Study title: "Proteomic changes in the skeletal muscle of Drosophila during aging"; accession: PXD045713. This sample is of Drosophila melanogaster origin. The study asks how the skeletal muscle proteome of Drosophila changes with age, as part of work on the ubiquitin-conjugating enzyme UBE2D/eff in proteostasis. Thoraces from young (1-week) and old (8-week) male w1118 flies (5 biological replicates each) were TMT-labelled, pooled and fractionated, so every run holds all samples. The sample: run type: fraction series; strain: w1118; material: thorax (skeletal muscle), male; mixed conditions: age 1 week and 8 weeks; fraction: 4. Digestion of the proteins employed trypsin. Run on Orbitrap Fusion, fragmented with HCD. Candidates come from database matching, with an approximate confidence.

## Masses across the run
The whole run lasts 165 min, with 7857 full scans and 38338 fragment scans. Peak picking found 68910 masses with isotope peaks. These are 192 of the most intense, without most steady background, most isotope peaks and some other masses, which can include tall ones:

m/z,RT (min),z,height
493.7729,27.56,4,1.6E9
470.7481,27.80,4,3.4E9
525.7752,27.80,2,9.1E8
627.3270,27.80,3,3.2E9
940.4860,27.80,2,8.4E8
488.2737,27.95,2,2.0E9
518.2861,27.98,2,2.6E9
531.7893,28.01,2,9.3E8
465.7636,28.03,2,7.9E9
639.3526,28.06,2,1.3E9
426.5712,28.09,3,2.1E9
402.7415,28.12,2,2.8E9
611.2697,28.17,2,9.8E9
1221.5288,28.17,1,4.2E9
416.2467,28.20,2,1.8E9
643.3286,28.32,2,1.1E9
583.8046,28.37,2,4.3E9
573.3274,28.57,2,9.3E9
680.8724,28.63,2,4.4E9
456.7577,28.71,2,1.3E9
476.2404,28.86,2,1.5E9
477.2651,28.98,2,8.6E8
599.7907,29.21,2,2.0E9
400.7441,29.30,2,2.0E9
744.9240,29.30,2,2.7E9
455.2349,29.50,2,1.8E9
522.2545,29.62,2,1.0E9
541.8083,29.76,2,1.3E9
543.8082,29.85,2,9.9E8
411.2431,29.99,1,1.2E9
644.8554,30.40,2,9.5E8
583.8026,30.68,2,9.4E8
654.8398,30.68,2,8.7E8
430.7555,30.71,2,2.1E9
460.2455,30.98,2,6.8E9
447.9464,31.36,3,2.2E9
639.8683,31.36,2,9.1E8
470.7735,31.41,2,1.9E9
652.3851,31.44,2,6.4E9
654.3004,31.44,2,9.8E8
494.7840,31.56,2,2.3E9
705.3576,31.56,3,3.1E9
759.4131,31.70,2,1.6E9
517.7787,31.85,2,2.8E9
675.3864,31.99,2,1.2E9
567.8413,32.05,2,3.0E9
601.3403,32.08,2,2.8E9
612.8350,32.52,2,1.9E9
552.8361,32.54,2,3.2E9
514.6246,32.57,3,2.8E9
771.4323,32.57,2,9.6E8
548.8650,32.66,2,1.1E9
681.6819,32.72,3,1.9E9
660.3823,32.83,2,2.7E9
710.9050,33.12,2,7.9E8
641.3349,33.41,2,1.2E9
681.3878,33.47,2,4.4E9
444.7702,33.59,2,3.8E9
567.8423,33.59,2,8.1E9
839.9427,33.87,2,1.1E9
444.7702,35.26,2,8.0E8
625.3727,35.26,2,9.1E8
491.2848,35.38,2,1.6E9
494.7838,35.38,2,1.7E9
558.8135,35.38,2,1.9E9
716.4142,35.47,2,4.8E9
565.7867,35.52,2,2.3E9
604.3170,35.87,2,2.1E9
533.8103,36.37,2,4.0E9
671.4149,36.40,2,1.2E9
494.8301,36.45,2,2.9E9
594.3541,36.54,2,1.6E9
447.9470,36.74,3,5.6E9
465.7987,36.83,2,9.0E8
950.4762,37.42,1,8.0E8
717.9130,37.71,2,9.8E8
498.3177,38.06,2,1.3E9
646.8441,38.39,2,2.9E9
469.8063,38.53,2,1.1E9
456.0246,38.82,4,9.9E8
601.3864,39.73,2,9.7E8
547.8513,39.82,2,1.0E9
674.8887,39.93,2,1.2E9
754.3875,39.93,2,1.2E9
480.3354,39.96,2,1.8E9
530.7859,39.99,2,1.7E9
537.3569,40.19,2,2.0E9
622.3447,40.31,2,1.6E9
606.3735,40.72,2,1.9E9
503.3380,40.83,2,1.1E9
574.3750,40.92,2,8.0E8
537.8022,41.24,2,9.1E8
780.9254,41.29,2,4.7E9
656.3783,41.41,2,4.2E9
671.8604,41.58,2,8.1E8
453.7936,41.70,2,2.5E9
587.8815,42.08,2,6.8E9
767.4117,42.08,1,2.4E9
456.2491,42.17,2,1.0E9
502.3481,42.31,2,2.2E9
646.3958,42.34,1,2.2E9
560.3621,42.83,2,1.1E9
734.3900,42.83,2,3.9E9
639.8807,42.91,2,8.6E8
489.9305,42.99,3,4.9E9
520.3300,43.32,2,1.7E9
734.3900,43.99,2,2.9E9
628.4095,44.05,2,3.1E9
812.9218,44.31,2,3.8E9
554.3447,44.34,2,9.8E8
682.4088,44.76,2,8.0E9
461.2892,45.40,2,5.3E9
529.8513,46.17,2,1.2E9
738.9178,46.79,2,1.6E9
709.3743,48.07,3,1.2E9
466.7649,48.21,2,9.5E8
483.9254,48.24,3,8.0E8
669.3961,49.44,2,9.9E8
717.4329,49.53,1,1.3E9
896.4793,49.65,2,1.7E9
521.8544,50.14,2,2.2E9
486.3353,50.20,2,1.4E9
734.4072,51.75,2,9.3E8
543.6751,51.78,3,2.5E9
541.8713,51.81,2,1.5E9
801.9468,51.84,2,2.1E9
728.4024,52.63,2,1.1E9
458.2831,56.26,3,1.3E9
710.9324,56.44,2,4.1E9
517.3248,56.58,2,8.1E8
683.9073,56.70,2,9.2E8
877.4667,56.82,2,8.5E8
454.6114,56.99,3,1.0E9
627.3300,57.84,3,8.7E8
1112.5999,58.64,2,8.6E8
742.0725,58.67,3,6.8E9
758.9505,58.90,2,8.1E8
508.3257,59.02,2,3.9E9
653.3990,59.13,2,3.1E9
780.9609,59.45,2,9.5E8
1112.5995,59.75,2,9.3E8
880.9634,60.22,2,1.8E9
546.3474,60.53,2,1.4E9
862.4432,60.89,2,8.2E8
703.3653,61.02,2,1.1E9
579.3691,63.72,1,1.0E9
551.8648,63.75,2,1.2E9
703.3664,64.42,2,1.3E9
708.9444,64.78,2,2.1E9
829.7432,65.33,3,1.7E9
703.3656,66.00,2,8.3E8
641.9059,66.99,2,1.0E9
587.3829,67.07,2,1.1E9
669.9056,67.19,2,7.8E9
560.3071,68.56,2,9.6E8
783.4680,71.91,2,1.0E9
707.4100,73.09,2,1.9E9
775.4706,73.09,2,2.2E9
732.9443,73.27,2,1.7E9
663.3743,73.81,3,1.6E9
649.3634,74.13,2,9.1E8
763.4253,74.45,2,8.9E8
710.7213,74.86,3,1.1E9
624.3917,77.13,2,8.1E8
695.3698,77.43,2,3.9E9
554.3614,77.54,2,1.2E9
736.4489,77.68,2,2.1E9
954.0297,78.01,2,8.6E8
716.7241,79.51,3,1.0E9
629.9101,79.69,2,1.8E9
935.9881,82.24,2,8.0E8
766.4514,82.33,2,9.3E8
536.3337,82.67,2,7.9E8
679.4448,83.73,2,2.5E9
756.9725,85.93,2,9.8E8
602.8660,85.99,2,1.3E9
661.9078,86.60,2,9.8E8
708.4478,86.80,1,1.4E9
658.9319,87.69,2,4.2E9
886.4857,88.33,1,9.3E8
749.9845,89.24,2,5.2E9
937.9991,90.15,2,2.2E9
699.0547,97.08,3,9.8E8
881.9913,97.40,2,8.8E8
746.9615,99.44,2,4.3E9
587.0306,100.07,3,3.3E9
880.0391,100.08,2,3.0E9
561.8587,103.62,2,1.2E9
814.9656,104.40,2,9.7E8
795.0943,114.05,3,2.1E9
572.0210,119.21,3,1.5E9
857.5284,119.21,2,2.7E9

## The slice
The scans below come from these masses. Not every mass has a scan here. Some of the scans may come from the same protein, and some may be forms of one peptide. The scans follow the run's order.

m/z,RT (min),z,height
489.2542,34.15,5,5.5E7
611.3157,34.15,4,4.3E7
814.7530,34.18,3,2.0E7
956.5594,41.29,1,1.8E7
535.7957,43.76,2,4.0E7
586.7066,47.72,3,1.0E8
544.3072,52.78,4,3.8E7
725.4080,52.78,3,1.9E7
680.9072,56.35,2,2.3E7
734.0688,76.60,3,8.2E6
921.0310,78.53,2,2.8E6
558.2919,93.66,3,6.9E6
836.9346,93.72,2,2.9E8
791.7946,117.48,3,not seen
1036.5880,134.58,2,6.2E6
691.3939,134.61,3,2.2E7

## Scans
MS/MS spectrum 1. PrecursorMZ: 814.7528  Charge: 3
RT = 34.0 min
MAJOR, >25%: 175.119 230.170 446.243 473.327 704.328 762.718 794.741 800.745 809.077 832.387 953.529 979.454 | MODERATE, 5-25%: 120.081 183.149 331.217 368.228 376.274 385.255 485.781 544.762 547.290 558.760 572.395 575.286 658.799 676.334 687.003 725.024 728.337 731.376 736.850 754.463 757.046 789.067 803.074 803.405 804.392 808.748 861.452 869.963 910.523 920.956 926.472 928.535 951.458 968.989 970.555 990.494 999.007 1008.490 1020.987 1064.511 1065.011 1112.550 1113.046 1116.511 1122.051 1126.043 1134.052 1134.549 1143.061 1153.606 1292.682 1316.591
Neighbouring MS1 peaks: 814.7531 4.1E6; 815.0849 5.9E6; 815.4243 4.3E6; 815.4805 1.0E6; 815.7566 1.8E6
What each peak is: y1 +R 175.119, y3 +PL 385.255, y8 970.555, y8²⁺ 485.781, y14²⁺ 869.963, y16²⁺ +EE 999.007, b1 +(tmt)-T 331.217, b2 +D 446.243, b3 +E 575.286, b4 +E 704.328, b5 +Q 832.387, b6 +F 979.454, b7 +H 1116.511, b7²⁺ 558.760, b9 +AE 1316.591, b9²⁺ 658.799, b10²⁺ +R 736.850, b14²⁺ 951.458, y3-NH3 368.228, y8-NH3 953.529, y14-NH3²⁺ 861.452, y16-NH3²⁺ 990.494, b10-NH3²⁺ 728.337, b15-NH3²⁺ 1020.987, a3 547.290, a4 676.334, a5 804.392, parent-H2O³⁺ 808.748, parent-NH3³⁺ 809.077, immonium F 120.081, cleaved tag 230.170
Match: (tmt)-TDEEQFHAERPQFGRPLR
Conf.: 99%
From: Titin (sls, Q9I7U4)

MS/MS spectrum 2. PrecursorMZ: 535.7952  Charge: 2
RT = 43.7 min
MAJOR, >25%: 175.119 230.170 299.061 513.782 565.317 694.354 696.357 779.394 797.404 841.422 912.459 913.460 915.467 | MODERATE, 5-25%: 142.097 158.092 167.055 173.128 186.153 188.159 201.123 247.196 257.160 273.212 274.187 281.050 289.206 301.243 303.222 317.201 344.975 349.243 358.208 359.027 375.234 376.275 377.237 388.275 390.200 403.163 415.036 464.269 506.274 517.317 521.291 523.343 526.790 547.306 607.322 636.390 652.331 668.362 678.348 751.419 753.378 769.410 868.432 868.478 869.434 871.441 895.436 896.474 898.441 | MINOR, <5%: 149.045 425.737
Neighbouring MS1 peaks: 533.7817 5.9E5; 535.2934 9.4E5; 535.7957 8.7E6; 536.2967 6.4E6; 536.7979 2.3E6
What each peak is: y1 +R 175.119, y2 +V 274.187, y3 +T 375.234, y4 +M 506.274, y5 +T 607.322, y6 +S 694.354, b1 +(tmt)-F 377.237, b2 +S 464.269, b3 +T 565.317, b4 +M 696.357, b5 +T 797.404, b6 +V 896.474, y1-NH3 158.092, y2-NH3 257.160, y3-NH3 358.208, b3-H2O 547.306, b4-H2O 678.348, b5-H2O 779.394, a1 349.243, a4 668.362, a5 769.410, a6 868.478, parent-H2O²⁺ 526.790, internal TV-CO 173.128, internal TV 201.123, cleaved tag 230.170
Match: (tmt)-FSTMTVR
Conf.: 99%
From: Titin (sls, Q9I7U4)

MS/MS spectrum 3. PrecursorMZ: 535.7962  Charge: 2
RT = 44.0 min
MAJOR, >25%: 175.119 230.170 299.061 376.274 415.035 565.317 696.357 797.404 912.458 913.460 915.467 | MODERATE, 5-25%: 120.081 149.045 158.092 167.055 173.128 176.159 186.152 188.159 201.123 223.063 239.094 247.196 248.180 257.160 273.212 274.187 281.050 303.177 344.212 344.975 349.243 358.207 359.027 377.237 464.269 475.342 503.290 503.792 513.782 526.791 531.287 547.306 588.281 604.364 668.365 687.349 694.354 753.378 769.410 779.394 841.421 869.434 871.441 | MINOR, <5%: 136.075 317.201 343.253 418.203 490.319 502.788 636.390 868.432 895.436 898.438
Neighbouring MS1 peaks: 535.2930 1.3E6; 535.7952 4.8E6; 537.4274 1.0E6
The same precursor as scan 2 and at about the same time. The peaks in common include that scan's b1, b2, b3, b4, b5, y1, y2 and y6.
What each peak is: y1 +R 175.119, y2 +V 274.187, y6 694.354, b1 +(tmt)-F 377.237, b2 +S 464.269, b3 +T 565.317, b4 +M 696.357, b5 +T 797.404, y1-NH3 158.092, y2-NH3 257.160, y3-NH3 358.207, b3-H2O 547.306, b5-H2O 779.394, a1 349.243, a4 668.365, a5 769.410, parent-H2O²⁺ 526.791, immonium F 120.081, cleaved tag 230.170
Match: (tmt)-FSTMTVR
Conf.: 99%
From: Titin (sls, Q9I7U4)

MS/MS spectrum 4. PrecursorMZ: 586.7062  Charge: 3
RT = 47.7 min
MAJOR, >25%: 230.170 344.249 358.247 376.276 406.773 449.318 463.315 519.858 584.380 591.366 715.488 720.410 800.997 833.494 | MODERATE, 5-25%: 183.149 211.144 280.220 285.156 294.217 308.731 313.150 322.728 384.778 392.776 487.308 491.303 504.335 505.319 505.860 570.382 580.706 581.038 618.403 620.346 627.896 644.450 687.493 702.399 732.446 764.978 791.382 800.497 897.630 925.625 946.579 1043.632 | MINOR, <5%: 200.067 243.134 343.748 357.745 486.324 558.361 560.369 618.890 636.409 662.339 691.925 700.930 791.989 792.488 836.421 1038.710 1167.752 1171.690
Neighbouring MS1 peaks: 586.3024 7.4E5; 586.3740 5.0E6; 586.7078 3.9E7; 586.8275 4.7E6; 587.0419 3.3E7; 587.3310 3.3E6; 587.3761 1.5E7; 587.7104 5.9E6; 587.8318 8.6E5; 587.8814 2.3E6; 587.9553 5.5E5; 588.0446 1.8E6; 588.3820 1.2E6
What each peak is: y1 +K(tmt) 376.276, y2 +Q 504.335, y3 +S 591.366, y4 +E 720.410, y5 +L 833.494, y6 +L 946.579, y7 +P 1043.632, y9 +GA 1171.690, b1²⁺ +(tmt)-K(tmt) 294.217, b2 +G 644.450, b2²⁺ 322.728, b3 +A 715.488, b3²⁺ 358.247, b4²⁺ +P 406.773, b5 +L 925.625, b5²⁺ 463.315, b6 +L 1038.710, b6²⁺ 519.858, b7 +E 1167.752, b7²⁺ 584.380, b8²⁺ +S 627.896, b9²⁺ +Q 691.925, y2-H2O 486.324, y2-NH3 487.308, y4-H2O 702.399, b8-H2O²⁺ 618.890, a3 687.493, a5 897.630, parent-H2O³⁺ 580.706, parent-NH3³⁺ 581.038, internal PL-CO 183.149, internal PL 211.144, internal LE 243.134, cleaved tag 230.170
Match: (tmt)-K(tmt)GAPLLESQK(tmt)
Conf.: 99%
From: Titin (sls, Q9I7U4)

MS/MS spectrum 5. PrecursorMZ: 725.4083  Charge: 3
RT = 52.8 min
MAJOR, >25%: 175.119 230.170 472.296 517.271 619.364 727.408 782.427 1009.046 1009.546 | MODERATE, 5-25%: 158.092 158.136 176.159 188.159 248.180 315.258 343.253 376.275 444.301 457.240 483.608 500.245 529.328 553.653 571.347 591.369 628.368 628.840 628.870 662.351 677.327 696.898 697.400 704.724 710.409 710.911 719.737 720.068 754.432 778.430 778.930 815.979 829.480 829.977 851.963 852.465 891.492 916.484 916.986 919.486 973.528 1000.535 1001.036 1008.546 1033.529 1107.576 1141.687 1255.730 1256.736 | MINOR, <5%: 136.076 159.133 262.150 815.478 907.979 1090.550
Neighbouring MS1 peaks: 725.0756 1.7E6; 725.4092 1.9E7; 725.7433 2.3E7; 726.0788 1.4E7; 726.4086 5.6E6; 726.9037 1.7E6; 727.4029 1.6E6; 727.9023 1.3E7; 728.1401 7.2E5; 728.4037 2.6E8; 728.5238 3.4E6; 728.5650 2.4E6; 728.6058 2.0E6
What each peak is: y1 +R 175.119, y2 +S 262.150, y5 +PSA 517.271, y7 +PL 727.408, y9 +GK(tmt) 1141.687, y9²⁺ 571.347, y10 +N 1255.730, y10²⁺ 628.368, y11²⁺ +H 696.898, y12²⁺ +Y 778.430, y13²⁺ +F 851.963, y14²⁺ +E 916.484, b1 +(tmt)-I 343.253, b2 +E 472.296, b3 +F 619.364, b4 +Y 782.427, b5 +H 919.486, b6 +N 1033.529, b7 +G 1090.550, b10²⁺ +K(tmt)PL 829.480, y1-NH3 158.092, y5-NH3 500.245, y14-NH3²⁺ 907.979, a1 315.258, a2 444.301, a3 591.369, a4 754.432, a5 891.492, parent-NH3³⁺ 719.737, internal NGK(tmt) 529.328, immonium Y 136.076, cleaved tag 230.170, y10²⁺ iso1 628.870, y11²⁺ iso1 697.400, parent-NH3³⁺ iso1 720.068, y12²⁺ iso1 778.930, b10²⁺ iso1 829.977, y10 iso1 1256.736
Match: (tmt)-IEFYHNGK(tmt)PLPSASR
Conf.: 99%
From: Titin (sls, Q9I7U4)

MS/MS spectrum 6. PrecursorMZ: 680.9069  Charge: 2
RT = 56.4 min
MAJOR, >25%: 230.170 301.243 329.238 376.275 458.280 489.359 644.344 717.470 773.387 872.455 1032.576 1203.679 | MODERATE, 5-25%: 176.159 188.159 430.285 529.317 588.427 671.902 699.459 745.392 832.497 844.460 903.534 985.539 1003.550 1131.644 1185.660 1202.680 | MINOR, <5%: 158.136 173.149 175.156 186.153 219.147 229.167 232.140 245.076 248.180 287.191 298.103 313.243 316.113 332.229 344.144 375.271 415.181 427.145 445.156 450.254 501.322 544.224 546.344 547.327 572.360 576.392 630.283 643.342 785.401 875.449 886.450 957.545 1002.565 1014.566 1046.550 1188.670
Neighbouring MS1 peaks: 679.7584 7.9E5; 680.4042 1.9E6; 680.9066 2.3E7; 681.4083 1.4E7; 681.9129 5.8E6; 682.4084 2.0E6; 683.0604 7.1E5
What each peak is: y1 +K(tmt) 376.275, y2 +L 489.359, y3 +V 588.427, y4 +E 717.470, y5 +D 832.497, y6 +A 903.534, y7 +E 1032.576, b1 +(tmt)-V 329.238, b2 +E 458.280, b3 +A 529.317, b4 +D 644.344, b5 +E 773.387, b6 +V 872.455, b7 +L 985.539, y4-H2O 699.459, y7-H2O 1014.566, a1 301.243, a2 430.285, a3 501.322, a5 745.392, a6 844.460, a7 957.545, parent-H2O²⁺ 671.902, internal DE 245.076, internal EAD-H2O 298.103, internal EAD 316.113, internal DEV 344.144, internal ADEV 415.181, internal EADE 445.156, cleaved tag 230.170
Match: (tmt)-VEADEVLK(tmt)
Conf.: 99%
From: FI20020p1 (Nt5c, A1Z7V9)

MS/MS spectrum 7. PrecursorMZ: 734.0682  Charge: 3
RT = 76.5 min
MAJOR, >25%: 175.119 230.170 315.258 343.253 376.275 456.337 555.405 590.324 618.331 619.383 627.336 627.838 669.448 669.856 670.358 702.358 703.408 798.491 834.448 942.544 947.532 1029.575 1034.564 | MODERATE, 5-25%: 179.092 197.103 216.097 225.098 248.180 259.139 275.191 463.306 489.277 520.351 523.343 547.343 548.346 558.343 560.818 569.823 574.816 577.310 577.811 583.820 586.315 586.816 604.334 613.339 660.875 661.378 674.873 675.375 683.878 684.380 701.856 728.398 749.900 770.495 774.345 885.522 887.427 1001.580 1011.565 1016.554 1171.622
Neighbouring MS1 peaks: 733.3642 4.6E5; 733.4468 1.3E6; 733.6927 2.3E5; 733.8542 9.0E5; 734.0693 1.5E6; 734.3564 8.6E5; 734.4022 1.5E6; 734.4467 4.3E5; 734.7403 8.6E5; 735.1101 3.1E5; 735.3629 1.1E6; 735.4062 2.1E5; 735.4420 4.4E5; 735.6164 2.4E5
What each peak is: y1 +R 175.119, y4 +NVT 489.277, y5 +T 590.324, y6 +I 703.408, y7 +M 834.448, y8 +L 947.532, y9 +S 1034.564, y10 +H 1171.622, y10²⁺ 586.315, y13²⁺ +SGS 701.856, b1 +(tmt)-I 343.253, b2 +L 456.337, b3 +V 555.405, b4 +N 669.448, b5 +E 798.491, b6 +S 885.522, b7 +G 942.544, b8 +S 1029.575, b9²⁺ +H 583.820, b10²⁺ +S 627.336, b11²⁺ +L 683.878, y2-NH3 259.139, y9-H2O 1016.554, y10-H2O²⁺ 577.310, b8-H2O 1011.565, b9-H2O²⁺ 574.816, b10-H2O²⁺ 618.331, b11-H2O²⁺ 674.873, a1 315.258, a5 770.495, a8 1001.580, parent-NH3³⁺ 728.398, internal SH-CO 197.103, internal TN 216.097, internal SH 225.098, cleaved tag 230.170, y10-H2O²⁺ iso1 577.811, y10²⁺ iso1 586.816, b10²⁺ iso1 627.838, b11-H2O²⁺ iso1 675.375, b11²⁺ iso1 684.380
Match: (tmt)-ILVNESGSHSLMITNVTR
Conf.: 99%
From: Titin (sls, Q9I7U4)

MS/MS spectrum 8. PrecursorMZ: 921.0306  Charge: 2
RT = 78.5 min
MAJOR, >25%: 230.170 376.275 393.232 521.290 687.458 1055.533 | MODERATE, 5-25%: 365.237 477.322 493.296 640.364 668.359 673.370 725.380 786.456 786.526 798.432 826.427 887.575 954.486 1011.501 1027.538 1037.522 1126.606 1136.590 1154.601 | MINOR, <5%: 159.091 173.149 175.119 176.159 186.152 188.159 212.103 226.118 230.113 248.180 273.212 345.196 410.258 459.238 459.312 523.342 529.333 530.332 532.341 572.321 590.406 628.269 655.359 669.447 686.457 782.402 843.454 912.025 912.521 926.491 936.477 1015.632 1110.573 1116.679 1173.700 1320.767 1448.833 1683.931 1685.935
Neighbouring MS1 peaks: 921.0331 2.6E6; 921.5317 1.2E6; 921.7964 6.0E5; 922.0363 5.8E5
What each peak is: y1 +K(tmt) 376.275, y2 +T 477.322, y3 +L 590.406, y4 +P 687.458, y5 +V 786.526, y6 +T 887.575, y7 +Q 1015.632, y8 +T 1116.679, y9 +G 1173.700, y10 +F 1320.767, y11 +Q 1448.833, b1 +(tmt)-Y 393.232, b2 +Q 521.290, b3 +F 668.359, b4 +G 725.380, b5 +T 826.427, b6 +Q 954.486, b7 +T 1055.533, b8 +V 1154.601, y2-H2O 459.312, y4-H2O 669.447, b6-H2O 936.477, b7-H2O 1037.522, b8-H2O 1136.590, a1 365.237, a2 493.296, a3 640.364, a5 798.432, a6 926.491, a7 1027.538, a8 1126.606, parent-H2O²⁺ 912.025, parent-NH3²⁺ 912.521, internal TQ-H2O 212.103, internal TQ 230.113, cleaved tag 230.170
Match: (tmt)-YQFGTQTVPLTK(tmt)
Conf.: 99%
From: P-type Ca(2+) transporter (SPoCk, M9PG15)

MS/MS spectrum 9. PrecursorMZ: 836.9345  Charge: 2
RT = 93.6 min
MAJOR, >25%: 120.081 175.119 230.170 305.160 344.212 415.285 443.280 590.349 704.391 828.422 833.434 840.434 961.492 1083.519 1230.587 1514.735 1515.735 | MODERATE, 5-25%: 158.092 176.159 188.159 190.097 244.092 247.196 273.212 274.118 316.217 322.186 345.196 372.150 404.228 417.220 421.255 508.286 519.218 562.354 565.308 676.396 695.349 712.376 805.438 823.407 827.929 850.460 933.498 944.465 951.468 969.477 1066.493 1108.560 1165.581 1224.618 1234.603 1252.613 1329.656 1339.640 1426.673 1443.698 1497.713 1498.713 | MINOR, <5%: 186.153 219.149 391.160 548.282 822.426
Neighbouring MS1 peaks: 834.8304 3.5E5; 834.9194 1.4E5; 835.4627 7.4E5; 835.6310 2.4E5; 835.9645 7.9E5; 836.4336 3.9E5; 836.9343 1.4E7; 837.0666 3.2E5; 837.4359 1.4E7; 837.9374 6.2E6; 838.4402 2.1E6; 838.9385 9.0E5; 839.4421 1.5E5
What each peak is: y1 +R 175.119, y2 +F 322.186, y3 +V 421.255, y4 +S 508.286, y5 +G 565.308, y6 +F 712.376, y7 +Q 840.434, y8 +E 969.477, y9 +N 1083.519, y10 +F 1230.587, y11 +V 1329.656, b1 +(tmt)-N 344.212, b2 +V 443.280, b3 +F 590.349, b4 +N 704.391, b5 +E 833.434, b6 +Q 961.492, b7 +F 1108.560, b8 +G 1165.581, b9 +S 1252.613, y1-NH3 158.092, y2-NH3 305.160, y3-NH3 404.228, y5-NH3 548.282, y6-NH3 695.349, y7-H2O 822.426, y7-NH3 823.407, y8-H2O 951.468, y9-NH3 1066.493, b6-NH3 944.465, b9-H2O 1234.603, a1 316.217, a2 415.285, a3 562.354, a4 676.396, a5 805.438, a6 933.498, a9 1224.618, parent-H2O²⁺ 827.929, parent-NH3²⁺ 828.422, internal NE 244.092, internal NEQ 372.150, internal FNE 391.160, internal FNEQ 519.218, immonium F 120.081, cleaved tag 230.170
Match: (tmt)-NVFNEQFGSVFR
Conf.: 99%
From: FI20020p1 (Nt5c, A1Z7V9)

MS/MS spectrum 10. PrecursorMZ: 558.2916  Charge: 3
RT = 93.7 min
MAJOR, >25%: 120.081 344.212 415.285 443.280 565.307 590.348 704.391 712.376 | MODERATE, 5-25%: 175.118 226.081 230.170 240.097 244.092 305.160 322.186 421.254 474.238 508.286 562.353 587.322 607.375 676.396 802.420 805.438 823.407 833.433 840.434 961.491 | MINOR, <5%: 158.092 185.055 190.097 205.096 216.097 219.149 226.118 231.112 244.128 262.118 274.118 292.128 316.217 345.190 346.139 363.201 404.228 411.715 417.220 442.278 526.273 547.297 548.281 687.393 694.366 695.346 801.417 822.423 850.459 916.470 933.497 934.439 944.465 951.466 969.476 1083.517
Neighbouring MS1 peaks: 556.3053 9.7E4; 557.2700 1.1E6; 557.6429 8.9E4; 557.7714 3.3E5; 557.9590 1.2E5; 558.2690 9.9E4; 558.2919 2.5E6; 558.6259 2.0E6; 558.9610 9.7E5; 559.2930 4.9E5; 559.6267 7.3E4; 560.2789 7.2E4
Same neutral mass as scan 9, at another charge and at about the same time. The peaks in common include scan 9's y2, y3, y4, y5, y6, y7, y8 and y9.
What each peak is: y1 +R 175.118, y2 +F 322.186, y3 +V 421.254, y4 +S 508.286, y5 +G 565.307, y6 +F 712.376, y7 +Q 840.434, y8 +E 969.476, y9 +N 1083.517, b1 +(tmt)-N 344.212, b2 +V 443.280, b3 +F 590.348, b4 +N 704.391, b5 +E 833.433, b6 +Q 961.491, y1-NH3 158.092, y2-NH3 305.160, y3-NH3 404.228, y5-H2O 547.297, y5-NH3 548.281, y6-H2O 694.366, y6-NH3 695.346, y7-H2O 822.423, y7-NH3 823.407, y7-H2O²⁺ 411.715, y8-H2O 951.466, b6-NH3 944.465, a1 316.217, a2 415.285, a3 562.353, a4 676.396, a5 805.438, a6 933.497, internal FG 205.096, internal NE-CO 216.097, internal NE-H2O 226.081, internal GSV-H2O 226.118, internal NE 244.092, internal GSV 244.128, internal FN 262.118, internal FGS-H2O 274.118, internal FGS 292.128, immonium F 120.081, cleaved tag 230.170
Match: (tmt)-NVFNEQFGSVFR
Conf.: 99%
From: FI20020p1 (Nt5c, A1Z7V9)

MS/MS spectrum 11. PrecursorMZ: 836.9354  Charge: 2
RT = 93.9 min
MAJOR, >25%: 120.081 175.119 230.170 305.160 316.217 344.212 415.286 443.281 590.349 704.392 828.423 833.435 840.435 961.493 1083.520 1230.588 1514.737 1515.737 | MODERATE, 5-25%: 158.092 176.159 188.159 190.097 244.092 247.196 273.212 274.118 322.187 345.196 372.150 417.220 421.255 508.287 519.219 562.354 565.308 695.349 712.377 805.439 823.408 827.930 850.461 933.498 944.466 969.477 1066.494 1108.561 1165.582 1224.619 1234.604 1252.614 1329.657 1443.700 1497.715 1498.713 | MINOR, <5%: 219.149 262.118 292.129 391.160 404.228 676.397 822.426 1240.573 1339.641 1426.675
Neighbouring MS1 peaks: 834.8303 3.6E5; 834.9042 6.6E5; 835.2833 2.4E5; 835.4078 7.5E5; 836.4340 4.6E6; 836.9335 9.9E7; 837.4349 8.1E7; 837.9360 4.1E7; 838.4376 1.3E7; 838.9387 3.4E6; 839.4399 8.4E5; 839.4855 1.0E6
Same precursor as scan 9 and at about the same time. Shared peaks include scan 9's y4, y5, y6, y7, y8, y9, y10 and y11.
What each peak is: y1 +R 175.119, y2 +F 322.187, y3 +V 421.255, y4 +S 508.287, y5 +G 565.308, y6 +F 712.377, y7 +Q 840.435, y8 +E 969.477, y9 +N 1083.520, y10 +F 1230.588, y11 +V 1329.657, b1 +(tmt)-N 344.212, b2 +V 443.281, b3 +F 590.349, b4 +N 704.392, b5 +E 833.435, b6 +Q 961.493, b7 +F 1108.561, b8 +G 1165.582, b9 +S 1252.614, y1-NH3 158.092, y2-NH3 305.160, y3-NH3 404.228, y6-NH3 695.349, y7-H2O 822.426, y7-NH3 823.408, y9-NH3 1066.494, b6-NH3 944.466, b9-H2O 1234.604, a1 316.217, a2 415.286, a3 562.354, a4 676.397, a5 805.439, a6 933.498, a9 1224.619, parent-H2O²⁺ 827.930, parent-NH3²⁺ 828.423, internal NE 244.092, internal FN 262.118, internal FGS-H2O 274.118, internal FGS 292.129, internal NEQ 372.150, internal FNE 391.160, internal FNEQ 519.219, immonium F 120.081, cleaved tag 230.170
Match: (tmt)-NVFNEQFGSVFR
Conf.: 99%
From: FI20020p1 (Nt5c, A1Z7V9)

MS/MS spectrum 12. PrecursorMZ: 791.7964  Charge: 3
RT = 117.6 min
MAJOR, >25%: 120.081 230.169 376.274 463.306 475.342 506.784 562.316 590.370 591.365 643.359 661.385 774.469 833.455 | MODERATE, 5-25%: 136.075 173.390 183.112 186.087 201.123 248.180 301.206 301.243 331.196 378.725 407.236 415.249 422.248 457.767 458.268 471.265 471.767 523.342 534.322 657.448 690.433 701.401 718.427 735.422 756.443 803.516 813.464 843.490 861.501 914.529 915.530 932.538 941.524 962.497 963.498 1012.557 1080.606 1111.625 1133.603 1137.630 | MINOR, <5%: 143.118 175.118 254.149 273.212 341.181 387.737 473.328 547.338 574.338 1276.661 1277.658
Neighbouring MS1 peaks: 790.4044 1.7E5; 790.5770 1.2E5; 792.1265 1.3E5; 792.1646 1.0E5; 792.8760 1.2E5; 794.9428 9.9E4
What each peak is: y1 +K(tmt) 376.274, y2 +S 463.306, y3 +Q 591.365, y4 +V 690.433, y5 +I 803.516, b1 +(tmt)-A 301.206, b4 +VNE 643.359, b5 +L 756.443, b6 +G 813.464, b7 +Q 941.524, b8 +A 1012.557, b9 +V 1111.625, y3-NH3 574.338, a1 273.212, cleaved tag 230.169
Match: (tmt)-AVNELGQAVTSASLIVQSK(tmt)
Conf.: 98%
From: Titin (sls, Q9I7U4)

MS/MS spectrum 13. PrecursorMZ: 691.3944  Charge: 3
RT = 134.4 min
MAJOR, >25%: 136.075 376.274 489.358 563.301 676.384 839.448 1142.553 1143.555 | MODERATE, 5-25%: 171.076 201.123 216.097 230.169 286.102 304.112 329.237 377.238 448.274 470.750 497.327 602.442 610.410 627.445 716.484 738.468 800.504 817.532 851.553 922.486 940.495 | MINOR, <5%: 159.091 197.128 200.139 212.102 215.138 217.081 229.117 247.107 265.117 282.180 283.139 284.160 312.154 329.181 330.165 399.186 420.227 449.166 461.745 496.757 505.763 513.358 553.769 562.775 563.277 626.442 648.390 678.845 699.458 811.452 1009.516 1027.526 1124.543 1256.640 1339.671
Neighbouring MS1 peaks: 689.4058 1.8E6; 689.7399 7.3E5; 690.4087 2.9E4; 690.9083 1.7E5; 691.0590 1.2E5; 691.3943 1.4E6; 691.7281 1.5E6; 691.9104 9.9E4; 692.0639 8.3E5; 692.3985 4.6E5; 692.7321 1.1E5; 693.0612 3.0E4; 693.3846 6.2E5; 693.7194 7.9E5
What each peak is: y1 +K(tmt) 376.274, y2 +L 489.358, y3 +L 602.442, y4 +N 716.484, y5 +T 817.532, b1 +(tmt)-F 377.238, b2 +A 448.274, b3 +D 563.301, b4 +I 676.384, b5 +Y 839.448, b6 +T 940.495, b7 +S 1027.526, b8 +D 1142.553, y4-NH3 699.458, y5-NH3 800.504, b6-H2O 922.486, b7-H2O 1009.516, b8-H2O 1124.543, a4 648.390, a5 811.452, internal IT-H2O 197.128, internal DI-CO 201.123, internal IT 215.138, internal TN 216.097, internal DI 229.117, internal YT-H2O 247.107, internal YT 265.117, internal TSD-H2O 286.102, internal TSD 304.112, internal DIT-H2O 312.154, internal ITN 329.181, internal DIT 330.165, immonium Y 136.075, cleaved tag 230.169, b8 iso1 1143.555
Match: (tmt)-FADIYTSDITNLLK(tmt)
Conf.: 99%
From: FI20020p1 (Nt5c, A1Z7V9)

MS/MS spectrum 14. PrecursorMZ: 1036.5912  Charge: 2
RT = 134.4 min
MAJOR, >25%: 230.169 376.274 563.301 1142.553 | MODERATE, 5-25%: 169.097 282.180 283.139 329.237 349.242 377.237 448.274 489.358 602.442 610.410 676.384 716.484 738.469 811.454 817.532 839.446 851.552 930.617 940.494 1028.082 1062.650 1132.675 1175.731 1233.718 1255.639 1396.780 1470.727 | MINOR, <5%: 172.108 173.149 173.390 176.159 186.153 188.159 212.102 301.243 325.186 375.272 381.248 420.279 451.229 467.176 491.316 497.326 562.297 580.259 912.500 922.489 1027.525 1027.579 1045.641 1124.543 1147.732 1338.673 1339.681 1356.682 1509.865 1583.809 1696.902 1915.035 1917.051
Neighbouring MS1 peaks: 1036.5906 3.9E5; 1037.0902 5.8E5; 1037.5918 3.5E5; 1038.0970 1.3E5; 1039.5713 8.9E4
The same neutral mass as scan 13, in a different charge state and at about the same time. Recurring here: scan 13's b6, b7, b8, y1, y2, y3, y4 and y5.
What each peak is: y1 +K(tmt) 376.274, y2 +L 489.358, y3 +L 602.442, y4 +N 716.484, y5 +T 817.532, y6 +I 930.617, y7 +D 1045.641, y8 +S 1132.675, y9 +T 1233.718, y10 +Y 1396.780, y11 +I 1509.865, b1 +(tmt)-F 377.237, b2 +A 448.274, b3 +D 563.301, b4 +I 676.384, b5 +Y 839.446, b6 +T 940.494, b7 +S 1027.525, b8 +D 1142.553, b9 +I 1255.639, b10 +T 1356.682, b11 +N 1470.727, b12 +L 1583.809, b13 +L 1696.902, b6-H2O 922.489, b8-H2O 1124.543, b10-H2O 1338.673, a1 349.242, a2 420.279, a5 811.454, a6 912.500, parent-H2O²⁺ 1027.579, internal YTSD 467.176, cleaved tag 230.169
Match: (tmt)-FADIYTSDITNLLK(tmt)
Conf.: 90%
From: FI20020p1 (Nt5c, A1Z7V9)

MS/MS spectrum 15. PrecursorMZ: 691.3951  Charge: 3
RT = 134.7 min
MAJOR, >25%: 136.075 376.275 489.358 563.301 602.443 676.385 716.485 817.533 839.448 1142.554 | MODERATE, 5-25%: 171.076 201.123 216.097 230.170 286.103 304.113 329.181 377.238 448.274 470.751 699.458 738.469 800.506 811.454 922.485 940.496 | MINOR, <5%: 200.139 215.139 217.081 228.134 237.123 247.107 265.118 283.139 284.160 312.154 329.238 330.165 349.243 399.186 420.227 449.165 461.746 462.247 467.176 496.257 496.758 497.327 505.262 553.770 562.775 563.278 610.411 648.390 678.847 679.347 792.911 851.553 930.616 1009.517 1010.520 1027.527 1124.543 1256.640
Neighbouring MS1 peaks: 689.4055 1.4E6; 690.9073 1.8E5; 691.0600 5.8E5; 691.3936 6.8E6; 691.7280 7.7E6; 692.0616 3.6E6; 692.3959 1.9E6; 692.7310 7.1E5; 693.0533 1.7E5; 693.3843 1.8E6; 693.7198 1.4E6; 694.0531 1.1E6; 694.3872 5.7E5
The same precursor as scan 13 and at about the same time. Shared peaks include scan 13's b6, b7, b8, y1, y2, y3, y4 and y5.
What each peak is: y1 +K(tmt) 376.275, y2 +L 489.358, y3 +L 602.443, y4 +N 716.485, y5 +T 817.533, y6 +I 930.616, b1 +(tmt)-F 377.238, b2 +A 448.274, b3 +D 563.301, b4 +I 676.385, b5 +Y 839.448, b6 +T 940.496, b7 +S 1027.527, b8 +D 1142.554, y4-NH3 699.458, y5-NH3 800.506, b6-H2O 922.485, b7-H2O 1009.517, b8-H2O 1124.543, a1 349.243, a4 648.390, a5 811.454, internal NL-CO 200.139, internal IT 215.139, internal TN 216.097, internal NL 228.134, internal YT-CO 237.123, internal YT-H2O 247.107, internal YT 265.118, internal TSD-H2O 286.103, internal TSD 304.113, internal DIT-H2O 312.154, internal ITN 329.181, internal DIT 330.165, internal YTSD 467.176, immonium Y 136.075, cleaved tag 230.170, b7-H2O iso1 1010.520
Match: (tmt)-FADIYTSDITNLLK(tmt)
Conf.: 99%
From: FI20020p1 (Nt5c, A1Z7V9)

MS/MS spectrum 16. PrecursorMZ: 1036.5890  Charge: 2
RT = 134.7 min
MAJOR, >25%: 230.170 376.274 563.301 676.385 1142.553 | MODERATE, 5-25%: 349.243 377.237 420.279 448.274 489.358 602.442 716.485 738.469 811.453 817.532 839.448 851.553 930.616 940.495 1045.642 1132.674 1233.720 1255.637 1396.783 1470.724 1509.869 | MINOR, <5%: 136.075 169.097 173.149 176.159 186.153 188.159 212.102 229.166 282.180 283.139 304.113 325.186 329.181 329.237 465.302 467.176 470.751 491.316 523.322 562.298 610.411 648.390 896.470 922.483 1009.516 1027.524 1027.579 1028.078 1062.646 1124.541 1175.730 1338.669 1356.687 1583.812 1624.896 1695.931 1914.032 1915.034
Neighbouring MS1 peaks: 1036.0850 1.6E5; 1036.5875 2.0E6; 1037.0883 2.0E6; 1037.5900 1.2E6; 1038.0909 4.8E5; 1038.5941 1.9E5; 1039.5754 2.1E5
Same neutral mass as scan 15, in a different charge state and at about the same time. Recurring here: that scan's b7, b8, y1, y2, y3, y4, y5 and y6.
What each peak is: y1 +K(tmt) 376.274, y2 +L 489.358, y3 +L 602.442, y4 +N 716.485, y5 +T 817.532, y6 +I 930.616, y7 +D 1045.642, y7²⁺ 523.322, y8 +S 1132.674, y9 +T 1233.720, y10 +Y 1396.783, y11 +I 1509.869, y12 +D 1624.896, y13 +A 1695.931, b1 +(tmt)-F 377.237, b2 +A 448.274, b3 +D 563.301, b4 +I 676.385, b5 +Y 839.448, b6 +T 940.495, b7 +S 1027.524, b8 +D 1142.553, b9 +I 1255.637, b10 +T 1356.687, b11 +N 1470.724, b12 +L 1583.812, b6-H2O 922.483, b7-H2O 1009.516, b8-H2O 1124.541, b10-H2O 1338.669, a1 349.243, a2 420.279, a4 648.390, a5 811.453, parent-H2O²⁺ 1027.579, parent-NH3²⁺ 1028.078, internal TSD 304.113, internal ITN 329.181, internal YTSD 467.176, immonium Y 136.075, cleaved tag 230.170
Match: (tmt)-FADIYTSDITNLLK(tmt)
Conf.: 99%
From: FI20020p1 (Nt5c, A1Z7V9)

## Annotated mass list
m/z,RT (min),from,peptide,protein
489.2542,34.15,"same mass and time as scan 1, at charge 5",(tmt)-TDEEQFHAERPQFGRPLR,sls
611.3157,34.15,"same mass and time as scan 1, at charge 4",(tmt)-TDEEQFHAERPQFGRPLR,sls
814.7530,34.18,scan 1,(tmt)-TDEEQFHAERPQFGRPLR,sls
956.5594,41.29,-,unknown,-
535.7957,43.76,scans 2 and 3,(tmt)-FSTMTVR,sls
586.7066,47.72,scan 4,(tmt)-K(tmt)GAPLLESQK(tmt),sls
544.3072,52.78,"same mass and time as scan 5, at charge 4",(tmt)-IEFYHNGK(tmt)PLPSASR,sls
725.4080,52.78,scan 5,(tmt)-IEFYHNGK(tmt)PLPSASR,sls
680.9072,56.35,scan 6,(tmt)-VEADEVLK(tmt),Nt5c
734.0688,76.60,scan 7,(tmt)-ILVNESGSHSLMITNVTR,sls
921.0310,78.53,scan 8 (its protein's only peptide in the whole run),(tmt)-YQFGTQTVPLTK(tmt),SPoCk (rests on one peptide)
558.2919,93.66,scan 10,(tmt)-NVFNEQFGSVFR,Nt5c
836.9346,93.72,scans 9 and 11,(tmt)-NVFNEQFGSVFR,Nt5c
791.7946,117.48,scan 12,(tmt)-AVNELGQAVTSASLIVQSK(tmt),sls
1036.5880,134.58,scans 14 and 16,(tmt)-FADIYTSDITNLLK(tmt),Nt5c
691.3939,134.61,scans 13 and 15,(tmt)-FADIYTSDITNLLK(tmt),Nt5c

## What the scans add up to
- Scans 1, 2, 3, 4, 5, 7 and 12: 6 peptides of Titin (sls, Q9I7U4). These scans cover residues 123-132, 420-437, 477-483, 1767-1785, 1948-1965 and 2256-2270 of its 18141 residues.
- Scans 6, 9, 10, 11, 13, 14, 15 and 16: 3 peptides of FI20020p1 (Nt5c, A1Z7V9). These scans cover residues 195-202, 486-497 and 512-525 of its 548 residues.